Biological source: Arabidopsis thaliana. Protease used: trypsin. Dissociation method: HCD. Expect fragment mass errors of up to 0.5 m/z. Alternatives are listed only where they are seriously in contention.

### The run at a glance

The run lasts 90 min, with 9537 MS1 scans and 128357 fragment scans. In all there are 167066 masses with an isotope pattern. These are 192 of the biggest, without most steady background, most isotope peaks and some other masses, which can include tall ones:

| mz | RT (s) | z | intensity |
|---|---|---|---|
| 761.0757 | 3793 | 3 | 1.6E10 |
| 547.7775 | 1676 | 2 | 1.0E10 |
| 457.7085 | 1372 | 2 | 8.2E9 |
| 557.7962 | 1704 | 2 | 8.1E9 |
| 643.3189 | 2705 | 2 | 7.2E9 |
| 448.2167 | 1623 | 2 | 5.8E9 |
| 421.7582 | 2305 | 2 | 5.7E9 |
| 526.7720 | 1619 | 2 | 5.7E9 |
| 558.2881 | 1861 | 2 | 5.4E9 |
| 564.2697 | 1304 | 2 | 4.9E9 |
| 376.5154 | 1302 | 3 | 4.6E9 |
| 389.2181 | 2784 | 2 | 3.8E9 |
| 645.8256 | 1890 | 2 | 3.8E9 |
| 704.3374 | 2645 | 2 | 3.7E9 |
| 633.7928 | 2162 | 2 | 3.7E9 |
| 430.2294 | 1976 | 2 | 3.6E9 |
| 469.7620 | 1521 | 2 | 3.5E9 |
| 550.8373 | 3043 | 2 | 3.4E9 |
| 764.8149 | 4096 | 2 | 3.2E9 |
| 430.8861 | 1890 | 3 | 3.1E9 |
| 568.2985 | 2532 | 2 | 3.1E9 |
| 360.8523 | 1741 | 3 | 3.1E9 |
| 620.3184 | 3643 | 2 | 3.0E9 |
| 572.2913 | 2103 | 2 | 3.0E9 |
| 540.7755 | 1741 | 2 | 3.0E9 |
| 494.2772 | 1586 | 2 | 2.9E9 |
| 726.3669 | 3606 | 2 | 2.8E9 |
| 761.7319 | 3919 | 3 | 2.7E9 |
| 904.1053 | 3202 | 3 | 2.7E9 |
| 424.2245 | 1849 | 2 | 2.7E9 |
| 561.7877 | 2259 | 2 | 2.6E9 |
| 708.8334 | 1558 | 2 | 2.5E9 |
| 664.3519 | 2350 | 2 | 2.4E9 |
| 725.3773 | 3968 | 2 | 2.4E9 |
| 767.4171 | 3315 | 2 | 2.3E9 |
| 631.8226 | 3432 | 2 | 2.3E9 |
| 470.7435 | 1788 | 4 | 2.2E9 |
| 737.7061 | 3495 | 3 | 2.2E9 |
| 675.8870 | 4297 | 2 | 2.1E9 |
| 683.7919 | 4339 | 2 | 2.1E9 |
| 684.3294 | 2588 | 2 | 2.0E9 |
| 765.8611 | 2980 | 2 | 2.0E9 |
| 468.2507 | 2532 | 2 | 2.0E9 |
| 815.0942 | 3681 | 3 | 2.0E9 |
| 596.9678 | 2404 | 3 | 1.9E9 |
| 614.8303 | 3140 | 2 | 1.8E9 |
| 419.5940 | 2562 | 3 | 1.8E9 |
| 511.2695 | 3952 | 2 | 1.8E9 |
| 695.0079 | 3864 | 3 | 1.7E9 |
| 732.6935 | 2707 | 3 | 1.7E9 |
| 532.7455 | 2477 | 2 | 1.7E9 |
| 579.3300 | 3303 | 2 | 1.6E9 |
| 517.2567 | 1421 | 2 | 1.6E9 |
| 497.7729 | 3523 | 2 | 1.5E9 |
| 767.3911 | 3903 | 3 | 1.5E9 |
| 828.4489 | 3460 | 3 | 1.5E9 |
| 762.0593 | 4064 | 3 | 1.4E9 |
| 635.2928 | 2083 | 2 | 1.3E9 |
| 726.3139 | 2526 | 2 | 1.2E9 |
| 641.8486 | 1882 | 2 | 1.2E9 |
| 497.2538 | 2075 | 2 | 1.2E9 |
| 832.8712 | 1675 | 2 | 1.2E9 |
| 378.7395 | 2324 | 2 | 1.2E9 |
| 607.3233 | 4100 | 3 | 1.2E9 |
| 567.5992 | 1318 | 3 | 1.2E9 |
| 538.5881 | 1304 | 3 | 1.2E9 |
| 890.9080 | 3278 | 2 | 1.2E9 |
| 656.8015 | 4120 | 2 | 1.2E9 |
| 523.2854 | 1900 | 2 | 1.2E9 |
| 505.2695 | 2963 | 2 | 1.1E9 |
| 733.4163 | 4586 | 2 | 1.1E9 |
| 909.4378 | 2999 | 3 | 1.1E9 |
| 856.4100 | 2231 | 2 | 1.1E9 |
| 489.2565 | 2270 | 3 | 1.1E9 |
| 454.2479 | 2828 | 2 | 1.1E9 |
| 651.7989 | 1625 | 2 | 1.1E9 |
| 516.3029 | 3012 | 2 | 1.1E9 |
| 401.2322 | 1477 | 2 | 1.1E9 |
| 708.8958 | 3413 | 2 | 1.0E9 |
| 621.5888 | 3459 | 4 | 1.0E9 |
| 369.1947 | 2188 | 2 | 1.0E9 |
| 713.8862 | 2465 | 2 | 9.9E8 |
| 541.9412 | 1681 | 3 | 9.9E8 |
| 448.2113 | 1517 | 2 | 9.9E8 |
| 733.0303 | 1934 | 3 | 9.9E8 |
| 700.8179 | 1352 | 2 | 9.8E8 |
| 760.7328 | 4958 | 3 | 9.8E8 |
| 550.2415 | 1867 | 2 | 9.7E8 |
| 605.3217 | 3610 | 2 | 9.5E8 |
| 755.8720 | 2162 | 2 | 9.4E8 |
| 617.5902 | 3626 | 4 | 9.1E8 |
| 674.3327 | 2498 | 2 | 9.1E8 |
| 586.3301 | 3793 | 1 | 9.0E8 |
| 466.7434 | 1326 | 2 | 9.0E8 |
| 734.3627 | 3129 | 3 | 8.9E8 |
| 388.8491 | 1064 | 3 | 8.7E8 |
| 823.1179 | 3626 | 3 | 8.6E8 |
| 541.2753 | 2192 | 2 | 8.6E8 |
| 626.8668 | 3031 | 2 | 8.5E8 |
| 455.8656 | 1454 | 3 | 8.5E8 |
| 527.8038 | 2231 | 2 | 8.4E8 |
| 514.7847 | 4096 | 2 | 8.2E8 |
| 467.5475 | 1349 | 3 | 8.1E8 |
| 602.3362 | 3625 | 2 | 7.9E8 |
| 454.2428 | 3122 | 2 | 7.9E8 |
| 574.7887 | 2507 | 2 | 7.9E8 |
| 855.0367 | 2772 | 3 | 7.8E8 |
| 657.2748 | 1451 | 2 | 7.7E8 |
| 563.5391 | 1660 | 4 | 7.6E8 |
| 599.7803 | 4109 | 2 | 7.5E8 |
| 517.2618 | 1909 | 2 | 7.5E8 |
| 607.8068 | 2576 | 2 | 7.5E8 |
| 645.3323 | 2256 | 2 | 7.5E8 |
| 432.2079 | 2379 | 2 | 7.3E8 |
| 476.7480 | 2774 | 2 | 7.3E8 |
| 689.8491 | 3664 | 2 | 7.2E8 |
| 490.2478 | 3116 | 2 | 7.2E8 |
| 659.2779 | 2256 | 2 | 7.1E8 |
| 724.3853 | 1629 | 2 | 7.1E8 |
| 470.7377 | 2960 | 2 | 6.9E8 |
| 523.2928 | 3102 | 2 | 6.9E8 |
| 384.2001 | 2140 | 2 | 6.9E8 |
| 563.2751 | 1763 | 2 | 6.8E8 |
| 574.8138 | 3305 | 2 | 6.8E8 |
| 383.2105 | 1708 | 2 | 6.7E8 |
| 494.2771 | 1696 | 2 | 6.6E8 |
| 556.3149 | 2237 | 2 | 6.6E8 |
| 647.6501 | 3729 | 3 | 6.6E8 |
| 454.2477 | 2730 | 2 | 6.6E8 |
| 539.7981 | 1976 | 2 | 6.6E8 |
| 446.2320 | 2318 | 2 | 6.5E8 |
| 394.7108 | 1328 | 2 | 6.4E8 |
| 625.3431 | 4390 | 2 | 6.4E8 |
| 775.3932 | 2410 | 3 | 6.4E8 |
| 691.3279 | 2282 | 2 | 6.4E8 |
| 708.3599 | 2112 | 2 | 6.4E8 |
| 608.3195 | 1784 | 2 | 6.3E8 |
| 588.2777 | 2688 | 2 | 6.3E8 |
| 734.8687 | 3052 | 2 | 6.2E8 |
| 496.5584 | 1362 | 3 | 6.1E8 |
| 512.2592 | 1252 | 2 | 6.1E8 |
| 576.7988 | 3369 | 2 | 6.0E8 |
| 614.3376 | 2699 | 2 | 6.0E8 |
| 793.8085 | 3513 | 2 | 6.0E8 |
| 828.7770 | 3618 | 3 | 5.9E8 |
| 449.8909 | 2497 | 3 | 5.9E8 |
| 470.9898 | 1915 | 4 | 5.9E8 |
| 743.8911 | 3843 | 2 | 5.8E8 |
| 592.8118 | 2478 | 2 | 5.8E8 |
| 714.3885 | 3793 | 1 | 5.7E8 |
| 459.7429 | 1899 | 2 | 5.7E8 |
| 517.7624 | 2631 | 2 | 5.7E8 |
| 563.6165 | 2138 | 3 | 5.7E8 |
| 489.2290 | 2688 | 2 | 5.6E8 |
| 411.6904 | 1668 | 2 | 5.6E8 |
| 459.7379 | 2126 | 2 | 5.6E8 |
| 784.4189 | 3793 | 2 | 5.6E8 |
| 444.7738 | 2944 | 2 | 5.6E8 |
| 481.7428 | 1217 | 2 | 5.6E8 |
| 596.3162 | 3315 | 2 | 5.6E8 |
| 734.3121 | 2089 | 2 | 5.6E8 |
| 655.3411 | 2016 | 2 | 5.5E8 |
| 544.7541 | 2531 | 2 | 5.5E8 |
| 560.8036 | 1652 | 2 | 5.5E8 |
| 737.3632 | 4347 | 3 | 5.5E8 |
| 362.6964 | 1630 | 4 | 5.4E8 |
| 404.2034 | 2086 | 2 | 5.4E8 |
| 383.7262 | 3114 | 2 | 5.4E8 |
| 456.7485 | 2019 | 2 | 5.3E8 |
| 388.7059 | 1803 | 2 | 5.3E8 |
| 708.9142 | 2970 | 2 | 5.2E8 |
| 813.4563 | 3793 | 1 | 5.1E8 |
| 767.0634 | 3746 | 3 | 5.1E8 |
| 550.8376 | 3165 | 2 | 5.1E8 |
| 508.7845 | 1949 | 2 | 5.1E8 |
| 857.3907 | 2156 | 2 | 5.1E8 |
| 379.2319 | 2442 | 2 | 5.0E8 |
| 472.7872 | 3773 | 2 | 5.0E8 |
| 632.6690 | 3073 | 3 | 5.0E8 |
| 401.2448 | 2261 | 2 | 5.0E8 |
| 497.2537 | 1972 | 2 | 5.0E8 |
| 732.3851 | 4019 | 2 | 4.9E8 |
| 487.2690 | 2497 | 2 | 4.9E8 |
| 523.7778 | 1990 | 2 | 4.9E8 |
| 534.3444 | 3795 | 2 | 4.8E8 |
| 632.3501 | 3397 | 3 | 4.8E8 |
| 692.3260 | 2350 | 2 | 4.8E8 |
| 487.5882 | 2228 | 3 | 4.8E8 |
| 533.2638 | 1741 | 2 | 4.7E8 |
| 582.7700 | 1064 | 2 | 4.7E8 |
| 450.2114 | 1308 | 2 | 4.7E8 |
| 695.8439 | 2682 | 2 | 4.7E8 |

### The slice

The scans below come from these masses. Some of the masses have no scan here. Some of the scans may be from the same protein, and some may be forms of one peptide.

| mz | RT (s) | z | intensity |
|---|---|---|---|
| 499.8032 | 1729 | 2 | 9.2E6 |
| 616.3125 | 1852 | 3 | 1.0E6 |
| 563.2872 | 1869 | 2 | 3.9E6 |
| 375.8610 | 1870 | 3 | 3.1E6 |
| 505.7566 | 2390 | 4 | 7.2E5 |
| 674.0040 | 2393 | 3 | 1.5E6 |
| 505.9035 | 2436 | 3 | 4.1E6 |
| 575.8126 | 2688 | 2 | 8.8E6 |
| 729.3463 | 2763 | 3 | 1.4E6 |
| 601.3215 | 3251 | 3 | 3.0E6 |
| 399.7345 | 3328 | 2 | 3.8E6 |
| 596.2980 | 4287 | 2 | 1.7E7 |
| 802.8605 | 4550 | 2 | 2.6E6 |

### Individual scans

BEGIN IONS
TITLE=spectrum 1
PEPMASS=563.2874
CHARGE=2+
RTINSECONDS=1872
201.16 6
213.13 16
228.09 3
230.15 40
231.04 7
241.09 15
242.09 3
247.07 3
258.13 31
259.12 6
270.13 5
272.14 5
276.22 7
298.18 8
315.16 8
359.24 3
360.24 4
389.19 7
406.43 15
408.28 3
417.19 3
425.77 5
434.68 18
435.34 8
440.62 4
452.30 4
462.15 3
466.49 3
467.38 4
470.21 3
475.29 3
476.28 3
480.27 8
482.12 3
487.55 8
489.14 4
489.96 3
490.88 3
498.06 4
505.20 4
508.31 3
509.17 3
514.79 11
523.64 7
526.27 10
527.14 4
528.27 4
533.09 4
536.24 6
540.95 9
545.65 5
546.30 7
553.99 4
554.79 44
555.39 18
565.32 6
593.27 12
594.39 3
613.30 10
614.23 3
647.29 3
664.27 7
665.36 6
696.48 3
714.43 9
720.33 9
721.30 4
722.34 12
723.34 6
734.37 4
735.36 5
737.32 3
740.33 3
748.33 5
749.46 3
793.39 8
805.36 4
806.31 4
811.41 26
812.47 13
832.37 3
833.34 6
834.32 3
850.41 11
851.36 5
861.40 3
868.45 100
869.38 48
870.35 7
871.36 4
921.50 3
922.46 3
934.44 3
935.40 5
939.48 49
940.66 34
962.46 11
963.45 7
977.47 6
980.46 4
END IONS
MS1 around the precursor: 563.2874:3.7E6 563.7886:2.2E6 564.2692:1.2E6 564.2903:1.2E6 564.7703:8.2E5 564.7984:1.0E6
Match: WAGPTSHLEK (very strong)
From: E3 ubiquitin-protein ligase KEG (KEG, Q9FY48)
Matched peaks: 230.15 [a2], 241.09 [b2-NH3], 258.13 [b2], 276.22 [y2], 298.18 [y5-H2O 2+ or b3-NH3], 315.16 [b3], 389.19 [y3], 406.43 [y7 2+], 434.68 [y8 2+], 508.31 [y4-H2O], 526.27 [y4], 527.14 [y4 M+1], 613.30 [y5], 614.23 [y5 M+1], 714.43 [y6], 737.32 [b7], 793.39 [y7-H2O], 811.41 [y7], 812.47 [y7 M+1], 832.37 [b8-H2O], 850.41 [b8], 868.45 [y8], 869.38 [y8 M+1], 921.50 [y9-H2O], 939.48 [y9], 940.66 [y9 M+1]

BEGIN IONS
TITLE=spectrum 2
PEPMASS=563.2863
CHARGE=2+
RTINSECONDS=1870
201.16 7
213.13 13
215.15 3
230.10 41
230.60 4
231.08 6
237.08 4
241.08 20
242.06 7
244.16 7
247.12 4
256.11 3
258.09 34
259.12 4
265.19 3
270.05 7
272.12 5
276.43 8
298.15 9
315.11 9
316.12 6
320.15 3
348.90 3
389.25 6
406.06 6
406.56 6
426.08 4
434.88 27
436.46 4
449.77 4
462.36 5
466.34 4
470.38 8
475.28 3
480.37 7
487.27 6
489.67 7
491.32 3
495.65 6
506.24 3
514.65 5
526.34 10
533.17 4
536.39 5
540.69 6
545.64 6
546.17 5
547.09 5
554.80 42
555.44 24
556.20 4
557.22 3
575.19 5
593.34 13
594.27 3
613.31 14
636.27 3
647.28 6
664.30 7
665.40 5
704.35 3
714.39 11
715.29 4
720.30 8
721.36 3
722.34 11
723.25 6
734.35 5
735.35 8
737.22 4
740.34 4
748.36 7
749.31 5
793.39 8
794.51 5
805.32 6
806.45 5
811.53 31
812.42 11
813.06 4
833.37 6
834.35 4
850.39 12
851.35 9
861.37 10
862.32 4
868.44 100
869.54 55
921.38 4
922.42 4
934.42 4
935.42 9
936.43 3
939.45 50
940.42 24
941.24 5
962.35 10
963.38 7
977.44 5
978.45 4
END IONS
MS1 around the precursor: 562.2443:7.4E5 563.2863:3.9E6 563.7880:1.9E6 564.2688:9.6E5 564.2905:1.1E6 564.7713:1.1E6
The same precursor as scan 1 and at about the same time. Recurring here: that scan's y3, y4, y5, y6, y7, y8, y8 2+ and y9.
Match: WAGPTSHLEK (very strong)
From: E3 ubiquitin-protein ligase KEG (KEG, Q9FY48)
Matched peaks: 230.10 [a2], 241.08 [b2-NH3], 258.09 [b2], 298.15 [y5-H2O 2+ or b3-NH3], 315.11 [b3], 389.25 [y3], 434.88 [y8 2+], 470.38 [y9 2+], 526.34 [y4], 613.31 [y5], 714.39 [y6], 715.29 [y6 M+1], 737.22 [b7], 793.39 [y7-H2O], 794.51 [y7-H2O M+1], 811.53 [y7], 812.42 [y7 M+1], 850.39 [b8], 868.44 [y8], 869.54 [y8 M+1], 939.45 [y9], 940.42 [y9 M+1]

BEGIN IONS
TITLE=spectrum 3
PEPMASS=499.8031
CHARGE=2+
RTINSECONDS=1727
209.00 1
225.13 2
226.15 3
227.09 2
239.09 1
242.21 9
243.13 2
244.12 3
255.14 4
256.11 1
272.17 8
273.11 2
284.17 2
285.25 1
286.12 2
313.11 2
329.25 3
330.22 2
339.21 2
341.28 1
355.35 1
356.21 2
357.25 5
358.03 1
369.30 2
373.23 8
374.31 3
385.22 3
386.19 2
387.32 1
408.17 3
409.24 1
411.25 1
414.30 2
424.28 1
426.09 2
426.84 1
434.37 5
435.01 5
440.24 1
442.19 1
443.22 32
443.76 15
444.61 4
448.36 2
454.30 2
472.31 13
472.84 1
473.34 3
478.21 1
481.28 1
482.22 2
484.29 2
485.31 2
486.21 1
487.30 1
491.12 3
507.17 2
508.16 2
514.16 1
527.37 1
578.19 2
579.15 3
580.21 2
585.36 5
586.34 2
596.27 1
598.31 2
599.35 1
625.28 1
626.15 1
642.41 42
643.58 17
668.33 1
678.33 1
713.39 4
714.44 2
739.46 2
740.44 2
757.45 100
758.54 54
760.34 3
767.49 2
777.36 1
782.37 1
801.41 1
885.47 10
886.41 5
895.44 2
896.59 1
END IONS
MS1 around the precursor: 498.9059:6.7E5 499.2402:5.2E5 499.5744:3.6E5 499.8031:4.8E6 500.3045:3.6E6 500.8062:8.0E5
Match: IKDGLVTPR (very strong)
From: E3 ubiquitin-protein ligase KEG (KEG, Q9FY48)
Matched peaks: 225.13 [b2-NH3], 242.21 [b2], 255.14 [y2-NH3], 272.17 [y2], 329.25 [a3], 339.21 [b3-H2O], 356.21 [y3-NH3], 357.25 [b3], 373.23 [y3], 374.31 [y3 M+1], 414.30 [b4], 443.22 [y8 2+], 472.31 [y4], 585.36 [y5], 586.34 [y5 M+1], 642.41 [y6], 643.58 [y6 M+1], 740.44 [y7-NH3], 757.45 [y7], 758.54 [y7 M+1], 885.47 [y8], 886.41 [y8 M+1]

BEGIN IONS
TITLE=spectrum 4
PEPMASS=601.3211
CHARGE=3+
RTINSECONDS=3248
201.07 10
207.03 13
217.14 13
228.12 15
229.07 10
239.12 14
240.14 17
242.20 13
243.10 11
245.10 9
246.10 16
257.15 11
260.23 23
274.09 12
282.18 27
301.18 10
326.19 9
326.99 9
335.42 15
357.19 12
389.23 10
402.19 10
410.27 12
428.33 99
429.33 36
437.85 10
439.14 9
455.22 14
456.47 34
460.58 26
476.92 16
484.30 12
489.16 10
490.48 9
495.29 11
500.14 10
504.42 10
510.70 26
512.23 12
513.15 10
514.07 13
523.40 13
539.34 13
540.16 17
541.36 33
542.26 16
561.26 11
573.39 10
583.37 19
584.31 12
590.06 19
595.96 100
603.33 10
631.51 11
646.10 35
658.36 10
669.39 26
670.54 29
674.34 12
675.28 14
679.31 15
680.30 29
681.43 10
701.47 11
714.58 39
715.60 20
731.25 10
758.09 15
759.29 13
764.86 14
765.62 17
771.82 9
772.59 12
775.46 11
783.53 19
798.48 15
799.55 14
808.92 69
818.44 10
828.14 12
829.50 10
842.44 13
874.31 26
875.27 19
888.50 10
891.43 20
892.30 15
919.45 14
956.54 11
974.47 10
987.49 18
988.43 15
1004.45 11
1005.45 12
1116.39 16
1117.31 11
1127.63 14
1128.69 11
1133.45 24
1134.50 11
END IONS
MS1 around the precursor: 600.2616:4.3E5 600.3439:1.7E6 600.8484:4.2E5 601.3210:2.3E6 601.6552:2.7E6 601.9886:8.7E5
Match: WSTHYTDLEKIPALK (very strong)
From: E3 ubiquitin-protein ligase KEG (KEG, Q9FY48)
Matched peaks: 242.20 [y2-H2O], 246.10 [a2], 260.23 [y2], 274.09 [b2], 357.19 [b3-H2O], 410.27 [y4-H2O], 428.33 [y4], 429.33 [y4 M+1], 456.47 [y8 2+], 512.23 [b4], 514.07 [y9 2+], 523.40 [y5-H2O], 541.36 [y5], 542.26 [y5 M+1], 631.51 [b10 2+], 646.10 [y11 2+], 669.39 [y6], 675.28 [b5], 714.58 [y12 2+], 764.86 [y13 2+], 798.48 [y7], 808.92 [y14 2+], 891.43 [b7], 1004.45 [b8], 1127.63 [y10], 1128.69 [y10 M+1], 1133.45 [b9], 1134.50 [b9 M+1]

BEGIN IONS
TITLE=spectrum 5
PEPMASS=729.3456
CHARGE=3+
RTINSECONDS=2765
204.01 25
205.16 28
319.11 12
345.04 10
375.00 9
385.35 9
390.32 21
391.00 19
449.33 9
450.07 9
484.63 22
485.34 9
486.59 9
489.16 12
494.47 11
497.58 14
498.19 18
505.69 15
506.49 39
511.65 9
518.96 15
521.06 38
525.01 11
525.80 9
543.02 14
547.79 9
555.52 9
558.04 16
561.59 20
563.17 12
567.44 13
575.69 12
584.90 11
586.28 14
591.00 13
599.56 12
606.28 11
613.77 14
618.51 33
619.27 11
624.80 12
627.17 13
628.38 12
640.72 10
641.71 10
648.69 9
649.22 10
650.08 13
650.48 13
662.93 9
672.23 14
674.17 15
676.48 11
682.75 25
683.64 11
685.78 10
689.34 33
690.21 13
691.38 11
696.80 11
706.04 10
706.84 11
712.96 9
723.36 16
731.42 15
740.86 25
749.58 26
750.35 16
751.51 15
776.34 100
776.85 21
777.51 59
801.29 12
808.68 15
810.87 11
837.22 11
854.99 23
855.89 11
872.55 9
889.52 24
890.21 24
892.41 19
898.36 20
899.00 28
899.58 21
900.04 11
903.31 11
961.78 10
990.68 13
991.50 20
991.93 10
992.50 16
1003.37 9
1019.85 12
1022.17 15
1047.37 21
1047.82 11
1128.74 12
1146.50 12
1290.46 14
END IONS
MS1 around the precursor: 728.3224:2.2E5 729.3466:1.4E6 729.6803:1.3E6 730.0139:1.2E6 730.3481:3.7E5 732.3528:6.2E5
Match: FGWSGHSHGSVGTISAIDADGK (very strong)
From: E3 ubiquitin-protein ligase KEG (KEG, Q9FY48)
Matched peaks: 204.01 [y2], 205.16 [b2], 319.11 [y3], 390.32 [y4], 521.06 [b10 2+], 618.51 [y6], 649.22 [b13 2+], 672.23 [b6], 689.34 [y7], 690.21 [y7 M+1], 776.34 [y8], 854.99 [y18 2+], 889.52 [y9], 990.68 [y10], 991.50 [y20 2+], 1146.50 [y12]

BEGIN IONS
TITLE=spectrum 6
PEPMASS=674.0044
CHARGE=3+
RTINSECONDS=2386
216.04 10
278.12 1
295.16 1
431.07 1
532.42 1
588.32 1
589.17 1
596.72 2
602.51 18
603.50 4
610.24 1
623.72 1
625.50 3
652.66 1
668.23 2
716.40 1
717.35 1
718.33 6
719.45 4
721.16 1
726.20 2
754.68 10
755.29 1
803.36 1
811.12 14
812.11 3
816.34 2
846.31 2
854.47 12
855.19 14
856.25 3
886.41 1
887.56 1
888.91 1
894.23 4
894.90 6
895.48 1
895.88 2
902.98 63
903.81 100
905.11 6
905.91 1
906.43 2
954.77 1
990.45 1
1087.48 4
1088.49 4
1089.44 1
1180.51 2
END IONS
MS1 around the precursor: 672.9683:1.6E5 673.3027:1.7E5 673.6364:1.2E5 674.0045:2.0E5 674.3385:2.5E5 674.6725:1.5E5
Match: SKPSLGNRPSYDWSNVGR (very strong)
From: E3 ubiquitin-protein ligase KEG (KEG, Q9FY48)
Matched peaks: 216.04 [b2], 602.51 [y16 3+], 668.23 [precursor-H2O 3+], 718.33 [y6], 719.45 [y6 M+1], 754.68 [y13 2+], 811.12 [y14 2+], 854.47 [y15 2+], 894.90 [b16 2+], 902.98 [y16 2+]

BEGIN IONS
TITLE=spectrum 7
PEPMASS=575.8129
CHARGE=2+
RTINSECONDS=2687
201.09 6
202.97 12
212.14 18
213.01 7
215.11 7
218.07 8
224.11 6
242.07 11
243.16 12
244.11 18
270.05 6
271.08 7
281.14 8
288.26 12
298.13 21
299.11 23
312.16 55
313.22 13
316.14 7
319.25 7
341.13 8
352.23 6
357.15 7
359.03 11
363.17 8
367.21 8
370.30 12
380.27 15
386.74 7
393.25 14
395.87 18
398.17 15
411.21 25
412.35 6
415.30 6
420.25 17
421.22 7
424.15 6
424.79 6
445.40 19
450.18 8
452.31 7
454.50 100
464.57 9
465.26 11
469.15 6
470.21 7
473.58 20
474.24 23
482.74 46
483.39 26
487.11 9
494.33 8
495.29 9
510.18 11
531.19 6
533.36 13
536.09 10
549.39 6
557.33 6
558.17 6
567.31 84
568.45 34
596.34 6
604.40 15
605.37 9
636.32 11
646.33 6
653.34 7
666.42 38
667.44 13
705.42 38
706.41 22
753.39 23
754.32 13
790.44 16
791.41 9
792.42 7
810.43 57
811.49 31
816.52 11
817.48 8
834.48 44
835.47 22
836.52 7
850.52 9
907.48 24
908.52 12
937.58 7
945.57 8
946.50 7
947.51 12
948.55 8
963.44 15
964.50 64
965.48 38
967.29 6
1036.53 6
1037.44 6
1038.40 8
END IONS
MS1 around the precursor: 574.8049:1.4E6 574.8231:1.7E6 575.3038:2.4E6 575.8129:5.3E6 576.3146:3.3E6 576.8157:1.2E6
Match: SVGPGSVGVVHGV (very strong)
From: E3 ubiquitin-protein ligase KEG (KEG, Q9FY48)
Matched peaks: 244.11 [b3], 312.16 [y3], 341.13 [b4], 380.27 [b5-H2O], 393.25 [y4-H2O], 398.17 [b5], 411.21 [y4], 412.35 [y4 M+1], 454.50 [y10 2+], 482.74 [y11 2+], 510.18 [y5], 567.31 [y6], 568.45 [y6 M+1], 666.42 [y7], 667.44 [y7 M+1], 753.39 [y8], 754.32 [y8 M+1], 810.43 [y9], 811.49 [y9 M+1], 907.48 [y10], 908.52 [y10 M+1], 964.50 [y11], 965.48 [y11 M+1]

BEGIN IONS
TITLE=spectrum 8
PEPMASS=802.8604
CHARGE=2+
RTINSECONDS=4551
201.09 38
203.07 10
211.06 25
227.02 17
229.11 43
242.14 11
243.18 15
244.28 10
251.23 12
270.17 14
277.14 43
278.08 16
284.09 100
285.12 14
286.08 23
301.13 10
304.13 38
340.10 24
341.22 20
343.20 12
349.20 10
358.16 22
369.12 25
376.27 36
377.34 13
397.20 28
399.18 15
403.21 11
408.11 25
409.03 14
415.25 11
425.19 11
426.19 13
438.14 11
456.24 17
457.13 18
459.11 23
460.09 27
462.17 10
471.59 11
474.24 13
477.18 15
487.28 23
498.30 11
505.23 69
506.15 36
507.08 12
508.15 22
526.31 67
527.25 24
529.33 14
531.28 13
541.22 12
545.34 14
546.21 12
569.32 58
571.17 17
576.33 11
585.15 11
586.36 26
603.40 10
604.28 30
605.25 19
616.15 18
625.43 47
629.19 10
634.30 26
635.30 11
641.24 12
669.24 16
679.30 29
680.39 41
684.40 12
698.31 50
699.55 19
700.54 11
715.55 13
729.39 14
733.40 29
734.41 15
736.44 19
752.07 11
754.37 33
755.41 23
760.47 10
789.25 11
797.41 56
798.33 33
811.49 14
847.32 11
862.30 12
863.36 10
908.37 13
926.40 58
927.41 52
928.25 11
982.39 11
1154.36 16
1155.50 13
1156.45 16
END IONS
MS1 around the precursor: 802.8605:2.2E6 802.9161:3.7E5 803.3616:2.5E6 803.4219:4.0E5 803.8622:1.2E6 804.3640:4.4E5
Match: GDPADLEVEPMFEVG (very strong)
From: E3 ubiquitin-protein ligase KEG (KEG, Q9FY48)
Matched peaks: 242.14 [a3], 270.17 [b3], 304.13 [y3], 438.14 [b5-H2O], 456.24 [b5], 541.22 [a6], 569.32 [b6], 679.30 [y6], 698.31 [b7], 797.41 [b8], 798.33 [b8 M+1], 908.37 [b9-H2O], 926.40 [b9]

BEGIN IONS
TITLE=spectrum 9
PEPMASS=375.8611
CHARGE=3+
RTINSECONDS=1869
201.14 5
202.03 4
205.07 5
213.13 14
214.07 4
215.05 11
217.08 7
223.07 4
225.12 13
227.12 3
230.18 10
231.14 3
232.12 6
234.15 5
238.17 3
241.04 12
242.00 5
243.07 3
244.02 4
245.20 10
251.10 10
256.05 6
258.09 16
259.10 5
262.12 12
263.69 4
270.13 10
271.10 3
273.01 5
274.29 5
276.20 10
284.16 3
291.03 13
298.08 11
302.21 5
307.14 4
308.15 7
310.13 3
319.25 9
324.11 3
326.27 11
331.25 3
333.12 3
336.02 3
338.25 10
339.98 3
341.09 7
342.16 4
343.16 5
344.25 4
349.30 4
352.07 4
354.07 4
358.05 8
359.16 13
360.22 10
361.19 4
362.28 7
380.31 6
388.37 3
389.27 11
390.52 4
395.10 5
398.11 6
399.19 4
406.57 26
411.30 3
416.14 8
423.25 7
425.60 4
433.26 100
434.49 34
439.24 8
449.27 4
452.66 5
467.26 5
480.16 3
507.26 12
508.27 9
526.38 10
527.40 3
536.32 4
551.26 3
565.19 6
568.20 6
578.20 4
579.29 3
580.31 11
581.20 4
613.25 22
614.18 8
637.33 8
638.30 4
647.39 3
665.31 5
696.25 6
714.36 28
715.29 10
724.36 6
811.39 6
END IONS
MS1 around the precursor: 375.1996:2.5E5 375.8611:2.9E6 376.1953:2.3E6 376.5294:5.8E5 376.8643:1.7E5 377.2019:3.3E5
The same neutral mass as scan 1, in a different charge state and at about the same time. The peaks in common include that scan's b2, y2, y3, y4, y5, y6 and y7.
Match: WAGPTSHLEK (very strong)
From: E3 ubiquitin-protein ligase KEG (KEG, Q9FY48)
Matched peaks: 230.18 [a2], 258.09 [b2], 276.20 [y2], 389.27 [y3], 526.38 [y4], 527.40 [y4 M+1], 613.25 [y5], 614.18 [y5 M+1], 714.36 [y6], 715.29 [y6 M+1], 811.39 [y7]

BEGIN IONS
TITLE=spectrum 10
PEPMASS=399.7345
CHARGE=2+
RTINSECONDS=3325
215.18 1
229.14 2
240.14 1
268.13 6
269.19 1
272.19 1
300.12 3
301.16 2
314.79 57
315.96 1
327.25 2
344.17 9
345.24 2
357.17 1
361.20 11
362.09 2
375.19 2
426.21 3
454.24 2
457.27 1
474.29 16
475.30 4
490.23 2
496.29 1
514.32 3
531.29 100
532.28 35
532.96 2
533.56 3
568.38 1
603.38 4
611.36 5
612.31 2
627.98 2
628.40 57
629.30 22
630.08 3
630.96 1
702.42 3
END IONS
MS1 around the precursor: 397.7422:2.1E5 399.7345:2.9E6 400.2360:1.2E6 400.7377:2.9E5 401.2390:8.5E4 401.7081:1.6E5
Match: GLPGLWR (very strong)
From: E3 ubiquitin-protein ligase KEG (KEG, Q9FY48)
Matched peaks: 268.13 [b3], 314.79 [y5 2+], 344.17 [y2-NH3], 361.20 [y2], 362.09 [y2 M+1], 474.29 [y3], 475.30 [y3 M+1], 514.32 [y4-NH3], 531.29 [y4], 532.28 [y4 M+1], 611.36 [y5-NH3], 612.31 [y5-NH3 M+1], 628.40 [y5], 629.30 [y5 M+1]

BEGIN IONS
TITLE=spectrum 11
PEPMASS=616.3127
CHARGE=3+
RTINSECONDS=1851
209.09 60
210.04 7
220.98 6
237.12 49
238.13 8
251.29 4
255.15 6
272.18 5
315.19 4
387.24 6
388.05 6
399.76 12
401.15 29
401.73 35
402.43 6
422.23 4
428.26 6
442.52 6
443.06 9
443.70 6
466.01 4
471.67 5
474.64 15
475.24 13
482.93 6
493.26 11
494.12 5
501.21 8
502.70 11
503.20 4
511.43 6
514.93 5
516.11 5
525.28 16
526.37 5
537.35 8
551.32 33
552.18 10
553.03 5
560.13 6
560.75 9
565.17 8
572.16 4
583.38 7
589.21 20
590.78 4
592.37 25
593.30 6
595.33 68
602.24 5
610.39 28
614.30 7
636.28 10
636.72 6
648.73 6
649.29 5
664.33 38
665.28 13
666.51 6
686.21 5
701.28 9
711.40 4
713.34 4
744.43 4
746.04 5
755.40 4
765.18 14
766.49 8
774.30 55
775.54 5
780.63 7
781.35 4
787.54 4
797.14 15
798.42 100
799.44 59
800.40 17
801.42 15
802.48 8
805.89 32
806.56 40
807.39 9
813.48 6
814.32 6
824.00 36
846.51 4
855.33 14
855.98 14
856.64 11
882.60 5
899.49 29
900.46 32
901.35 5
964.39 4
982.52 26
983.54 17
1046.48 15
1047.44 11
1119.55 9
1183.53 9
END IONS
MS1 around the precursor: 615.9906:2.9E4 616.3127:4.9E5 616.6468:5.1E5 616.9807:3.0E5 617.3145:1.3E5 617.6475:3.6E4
Match: HVGQEIHM[+15.9949]TPSITQPR (very strong)
From: E3 ubiquitin-protein ligase KEG (KEG, Q9FY48)
Matched peaks: 209.09 [a2], 237.12 [b2], 255.15 [y2-NH3], 272.18 [y2], 399.76 [y7 2+], 401.15 [b7 2+], 422.23 [b4], 474.64 [b8 2+], 501.21 [y4], 525.28 [b9 2+], 551.32 [b5], 552.18 [b5 M+1], 592.37 [y10 2+], 610.39 [precursor-H2O 3+], 614.30 [y5], 664.33 [b6], 665.28 [b6 M+1], 701.28 [y6], 713.34 [y12 2+], 798.42 [y7], 799.44 [y7 M+1], 805.89 [y14 2+], 855.33 [y15 2+], 899.49 [y8], 1046.48 [y9], 1047.44 [y9 M+1], 1183.53 [y10]

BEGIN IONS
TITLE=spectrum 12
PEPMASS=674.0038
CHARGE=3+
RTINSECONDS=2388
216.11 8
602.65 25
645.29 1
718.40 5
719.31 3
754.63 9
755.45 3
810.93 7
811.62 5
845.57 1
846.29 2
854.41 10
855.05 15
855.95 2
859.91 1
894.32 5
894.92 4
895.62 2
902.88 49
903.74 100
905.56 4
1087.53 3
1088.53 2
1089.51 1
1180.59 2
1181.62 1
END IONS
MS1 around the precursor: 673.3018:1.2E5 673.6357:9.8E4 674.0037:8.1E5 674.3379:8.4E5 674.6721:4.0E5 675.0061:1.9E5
The same precursor as scan 6 and at about the same time. The peaks in common include that scan's b2, b16 2+, y6, y13 2+, y14 2+, y15 2+, y16 2+ and y16 3+.
Match: SKPSLGNRPSYDWSNVGR (strong)
From: E3 ubiquitin-protein ligase KEG (KEG, Q9FY48)
Matched peaks: 216.11 [b2], 602.65 [y16 3+], 718.40 [y6], 719.31 [y6 M+1], 754.63 [y13 2+], 810.93 [y14 2+], 854.41 [y15 2+], 894.92 [b16 2+], 902.88 [y16 2+], 1180.59 [y10], 1181.62 [y10 M+1]

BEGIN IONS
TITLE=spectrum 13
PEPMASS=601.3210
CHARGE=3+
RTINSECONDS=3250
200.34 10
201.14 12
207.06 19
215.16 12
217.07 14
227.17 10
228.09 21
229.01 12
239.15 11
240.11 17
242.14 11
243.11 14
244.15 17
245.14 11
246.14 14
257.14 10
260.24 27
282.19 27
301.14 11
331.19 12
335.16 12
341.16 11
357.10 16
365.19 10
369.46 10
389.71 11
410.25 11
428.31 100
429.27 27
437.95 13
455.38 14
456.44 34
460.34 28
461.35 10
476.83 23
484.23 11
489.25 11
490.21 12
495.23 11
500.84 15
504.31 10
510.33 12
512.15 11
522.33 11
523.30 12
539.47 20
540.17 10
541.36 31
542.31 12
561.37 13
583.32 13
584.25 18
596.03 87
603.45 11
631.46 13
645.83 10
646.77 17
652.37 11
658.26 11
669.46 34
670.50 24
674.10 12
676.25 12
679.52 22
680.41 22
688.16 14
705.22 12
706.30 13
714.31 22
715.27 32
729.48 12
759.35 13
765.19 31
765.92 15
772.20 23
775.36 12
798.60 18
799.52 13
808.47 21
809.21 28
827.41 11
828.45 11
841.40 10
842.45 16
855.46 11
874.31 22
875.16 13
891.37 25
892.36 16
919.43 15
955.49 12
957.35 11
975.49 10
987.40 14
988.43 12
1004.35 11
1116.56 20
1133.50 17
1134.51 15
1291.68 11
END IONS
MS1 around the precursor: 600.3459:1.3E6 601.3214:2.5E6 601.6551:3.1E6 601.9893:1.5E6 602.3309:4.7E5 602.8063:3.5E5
The same precursor as scan 4 and at about the same time. Recurring here: that scan's y5, y6, y7, y8 2+, y11 2+, y12 2+, y13 2+ and y14 2+.
Match: WSTHYTDLEKIPALK (very strong)
From: E3 ubiquitin-protein ligase KEG (KEG, Q9FY48)
Matched peaks: 246.14 [a2], 260.24 [y2], 331.19 [y3], 410.25 [y4-H2O], 428.31 [y4], 429.27 [y4 M+1], 456.44 [y8 2+], 512.15 [b4], 541.36 [y5], 542.31 [y5 M+1], 631.46 [b10 2+], 645.83 [y11 2+], 669.46 [y6], 714.31 [y12 2+], 765.19 [y13 2+], 798.60 [y7], 808.47 [y14 2+], 891.37 [b7], 892.36 [b7 M+1], 1133.50 [b9], 1134.51 [b9 M+1]

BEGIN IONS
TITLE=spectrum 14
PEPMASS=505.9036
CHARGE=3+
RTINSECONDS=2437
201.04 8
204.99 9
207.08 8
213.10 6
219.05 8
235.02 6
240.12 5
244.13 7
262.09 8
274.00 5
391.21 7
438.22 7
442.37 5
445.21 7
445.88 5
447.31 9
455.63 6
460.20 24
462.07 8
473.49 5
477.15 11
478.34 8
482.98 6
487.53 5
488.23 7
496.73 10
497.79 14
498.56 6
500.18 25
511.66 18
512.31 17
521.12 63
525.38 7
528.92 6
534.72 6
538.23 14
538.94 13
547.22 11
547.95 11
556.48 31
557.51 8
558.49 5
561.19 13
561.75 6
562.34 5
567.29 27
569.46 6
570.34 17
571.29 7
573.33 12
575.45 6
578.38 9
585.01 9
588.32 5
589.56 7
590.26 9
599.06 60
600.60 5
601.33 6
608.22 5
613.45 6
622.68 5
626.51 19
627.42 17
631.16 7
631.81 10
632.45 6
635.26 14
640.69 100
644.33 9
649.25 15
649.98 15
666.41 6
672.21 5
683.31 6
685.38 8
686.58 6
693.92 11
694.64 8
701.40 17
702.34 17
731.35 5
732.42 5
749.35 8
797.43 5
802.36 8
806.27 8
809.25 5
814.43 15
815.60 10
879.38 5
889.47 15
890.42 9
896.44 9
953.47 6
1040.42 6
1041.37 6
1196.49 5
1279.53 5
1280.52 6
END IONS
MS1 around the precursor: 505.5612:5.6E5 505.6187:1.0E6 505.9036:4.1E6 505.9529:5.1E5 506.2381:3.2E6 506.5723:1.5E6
Compared with scan 5, the neutral mass is about 670.33 Da lighter. Shared peaks include that scan's b2, b6, b10 2+ and b13 2+. Shifted by that mass: scan 5's y9 to 219.05 (y2 here).
Match: FGWSGHSHGSVGTIS (very strong)
From: E3 ubiquitin-protein ligase KEG (KEG, Q9FY48)
Matched peaks: 204.99 [b2], 219.05 [y2], 391.21 [b3], 460.20 [b4-H2O], 477.15 [b9 2+], 500.18 [precursor-H2O 3+], 521.12 [b10 2+], 570.34 [b11 2+], 599.06 [b12 2+], 644.33 [a6], 649.25 [b13 2+], 672.21 [b6], 896.44 [b8], 953.47 [b9], 1040.42 [b10], 1196.49 [b12]

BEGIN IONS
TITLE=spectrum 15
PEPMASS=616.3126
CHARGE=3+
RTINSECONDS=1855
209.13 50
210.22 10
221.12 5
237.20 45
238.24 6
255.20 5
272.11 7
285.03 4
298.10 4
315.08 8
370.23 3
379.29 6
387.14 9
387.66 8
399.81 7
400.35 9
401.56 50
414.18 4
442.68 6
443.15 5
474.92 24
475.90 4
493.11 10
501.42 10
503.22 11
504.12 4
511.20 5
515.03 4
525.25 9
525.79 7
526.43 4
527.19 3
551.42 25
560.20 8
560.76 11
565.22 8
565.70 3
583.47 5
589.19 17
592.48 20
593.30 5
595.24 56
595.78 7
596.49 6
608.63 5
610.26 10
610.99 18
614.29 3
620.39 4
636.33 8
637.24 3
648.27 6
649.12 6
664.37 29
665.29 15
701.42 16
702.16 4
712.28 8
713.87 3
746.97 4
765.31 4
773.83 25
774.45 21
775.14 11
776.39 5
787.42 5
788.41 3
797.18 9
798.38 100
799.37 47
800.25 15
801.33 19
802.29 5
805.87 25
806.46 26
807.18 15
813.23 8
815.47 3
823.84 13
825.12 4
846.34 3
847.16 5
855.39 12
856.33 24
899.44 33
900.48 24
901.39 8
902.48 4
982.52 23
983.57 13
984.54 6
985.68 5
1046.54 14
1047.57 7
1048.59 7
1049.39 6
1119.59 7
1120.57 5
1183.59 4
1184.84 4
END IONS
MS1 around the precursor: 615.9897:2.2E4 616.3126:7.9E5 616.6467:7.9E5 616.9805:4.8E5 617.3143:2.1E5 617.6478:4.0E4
Same precursor as scan 11 and at about the same time. Recurring here: scan 11's y6, y7, y8, y9, y10, y10 2+, y14 2+ and y15 2+.
Match: HVGQEIHM[+15.9949]TPSITQPR (very strong)
From: E3 ubiquitin-protein ligase KEG (KEG, Q9FY48)
Matched peaks: 209.13 [a2], 237.20 [b2], 272.11 [y2], 400.35 [y3], 401.56 [b7 2+], 474.92 [b8 2+], 501.42 [y4], 525.25 [b9 2+], 551.42 [b5], 592.48 [y10 2+], 614.29 [y5], 664.37 [b6], 665.29 [b6 M+1], 701.42 [y6], 798.38 [y7], 799.37 [y7 M+1], 801.33 [b7], 802.29 [b7 M+1], 805.87 [y14 2+], 855.39 [y15 2+], 899.44 [y8], 900.48 [y8 M+1], 1046.54 [y9], 1047.57 [y9 M+1], 1183.59 [y10]

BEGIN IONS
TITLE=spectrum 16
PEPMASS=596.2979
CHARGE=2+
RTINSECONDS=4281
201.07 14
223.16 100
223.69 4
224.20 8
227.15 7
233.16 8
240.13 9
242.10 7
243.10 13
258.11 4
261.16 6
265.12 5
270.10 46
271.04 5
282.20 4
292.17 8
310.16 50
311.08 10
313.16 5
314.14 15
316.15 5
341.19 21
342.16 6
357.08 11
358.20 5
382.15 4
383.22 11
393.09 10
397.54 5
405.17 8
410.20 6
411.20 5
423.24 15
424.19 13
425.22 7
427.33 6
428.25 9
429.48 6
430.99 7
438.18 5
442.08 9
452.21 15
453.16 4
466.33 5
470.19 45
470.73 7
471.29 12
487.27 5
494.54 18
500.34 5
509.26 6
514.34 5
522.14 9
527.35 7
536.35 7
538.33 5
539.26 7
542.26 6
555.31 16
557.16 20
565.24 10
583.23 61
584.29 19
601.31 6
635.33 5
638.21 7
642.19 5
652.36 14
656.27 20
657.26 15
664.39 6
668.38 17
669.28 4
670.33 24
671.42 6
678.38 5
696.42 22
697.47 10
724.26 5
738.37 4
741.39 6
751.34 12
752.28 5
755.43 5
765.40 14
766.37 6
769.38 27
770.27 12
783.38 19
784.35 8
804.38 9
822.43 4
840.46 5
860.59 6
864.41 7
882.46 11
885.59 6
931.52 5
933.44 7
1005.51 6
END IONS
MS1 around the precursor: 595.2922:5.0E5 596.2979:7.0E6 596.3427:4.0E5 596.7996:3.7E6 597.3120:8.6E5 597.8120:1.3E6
Match: VSPGDAELLSGF (very strong)
From: E3 ubiquitin-protein ligase KEG (KEG, Q9FY48)
Matched peaks: 223.16 [y2], 292.17 [y3-H2O], 310.16 [y3], 313.16 [a4], 341.19 [b4], 423.24 [y4], 428.25 [a5], 438.18 [b5-H2O], 509.26 [b6-H2O], 527.35 [b6], 536.35 [y5], 638.21 [b7-H2O], 656.27 [b7], 741.39 [a8], 751.34 [b8-H2O], 752.28 [b8-H2O M+1], 769.38 [b8], 770.27 [b8 M+1], 864.41 [b9-H2O], 882.46 [b9], 1005.51 [y10]

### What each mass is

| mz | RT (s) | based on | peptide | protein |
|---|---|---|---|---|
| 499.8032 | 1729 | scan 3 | IKDGLVTPR | KEG |
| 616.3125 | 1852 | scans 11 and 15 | HVGQEIHM[+15.9949]TPSITQPR | KEG |
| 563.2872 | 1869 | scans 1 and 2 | WAGPTSHLEK | KEG |
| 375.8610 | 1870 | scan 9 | WAGPTSHLEK | KEG |
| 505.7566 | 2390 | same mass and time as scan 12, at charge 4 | SKPSLGNRPSYDWSNVGR | KEG |
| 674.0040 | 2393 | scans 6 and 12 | SKPSLGNRPSYDWSNVGR | KEG |
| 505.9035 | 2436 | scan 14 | FGWSGHSHGSVGTIS | KEG |
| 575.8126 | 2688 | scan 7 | SVGPGSVGVVHGV | KEG |
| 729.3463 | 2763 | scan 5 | FGWSGHSHGSVGTISAIDADGK | KEG |
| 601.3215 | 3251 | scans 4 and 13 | WSTHYTDLEKIPALK | KEG |
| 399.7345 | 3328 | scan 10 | GLPGLWR | KEG |
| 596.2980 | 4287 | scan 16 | VSPGDAELLSGF | KEG |
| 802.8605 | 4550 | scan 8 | GDPADLEVEPMFEVG | KEG |

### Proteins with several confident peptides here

- Scans 1, 2, 3, 4, 5, 6, 7, 8, 9, 10, 11, 12, 13, 14, 15 and 16: 11 peptides of E3 ubiquitin-protein ligase KEG (KEG, Q9FY48). These scans cover residues 1180-1195, 1231-1242, 1250-1267, 1293-1307, 1351-1372, 1386-1398, 1420-1429, 1450-1471 and 1568-1576 of its 1625 residues.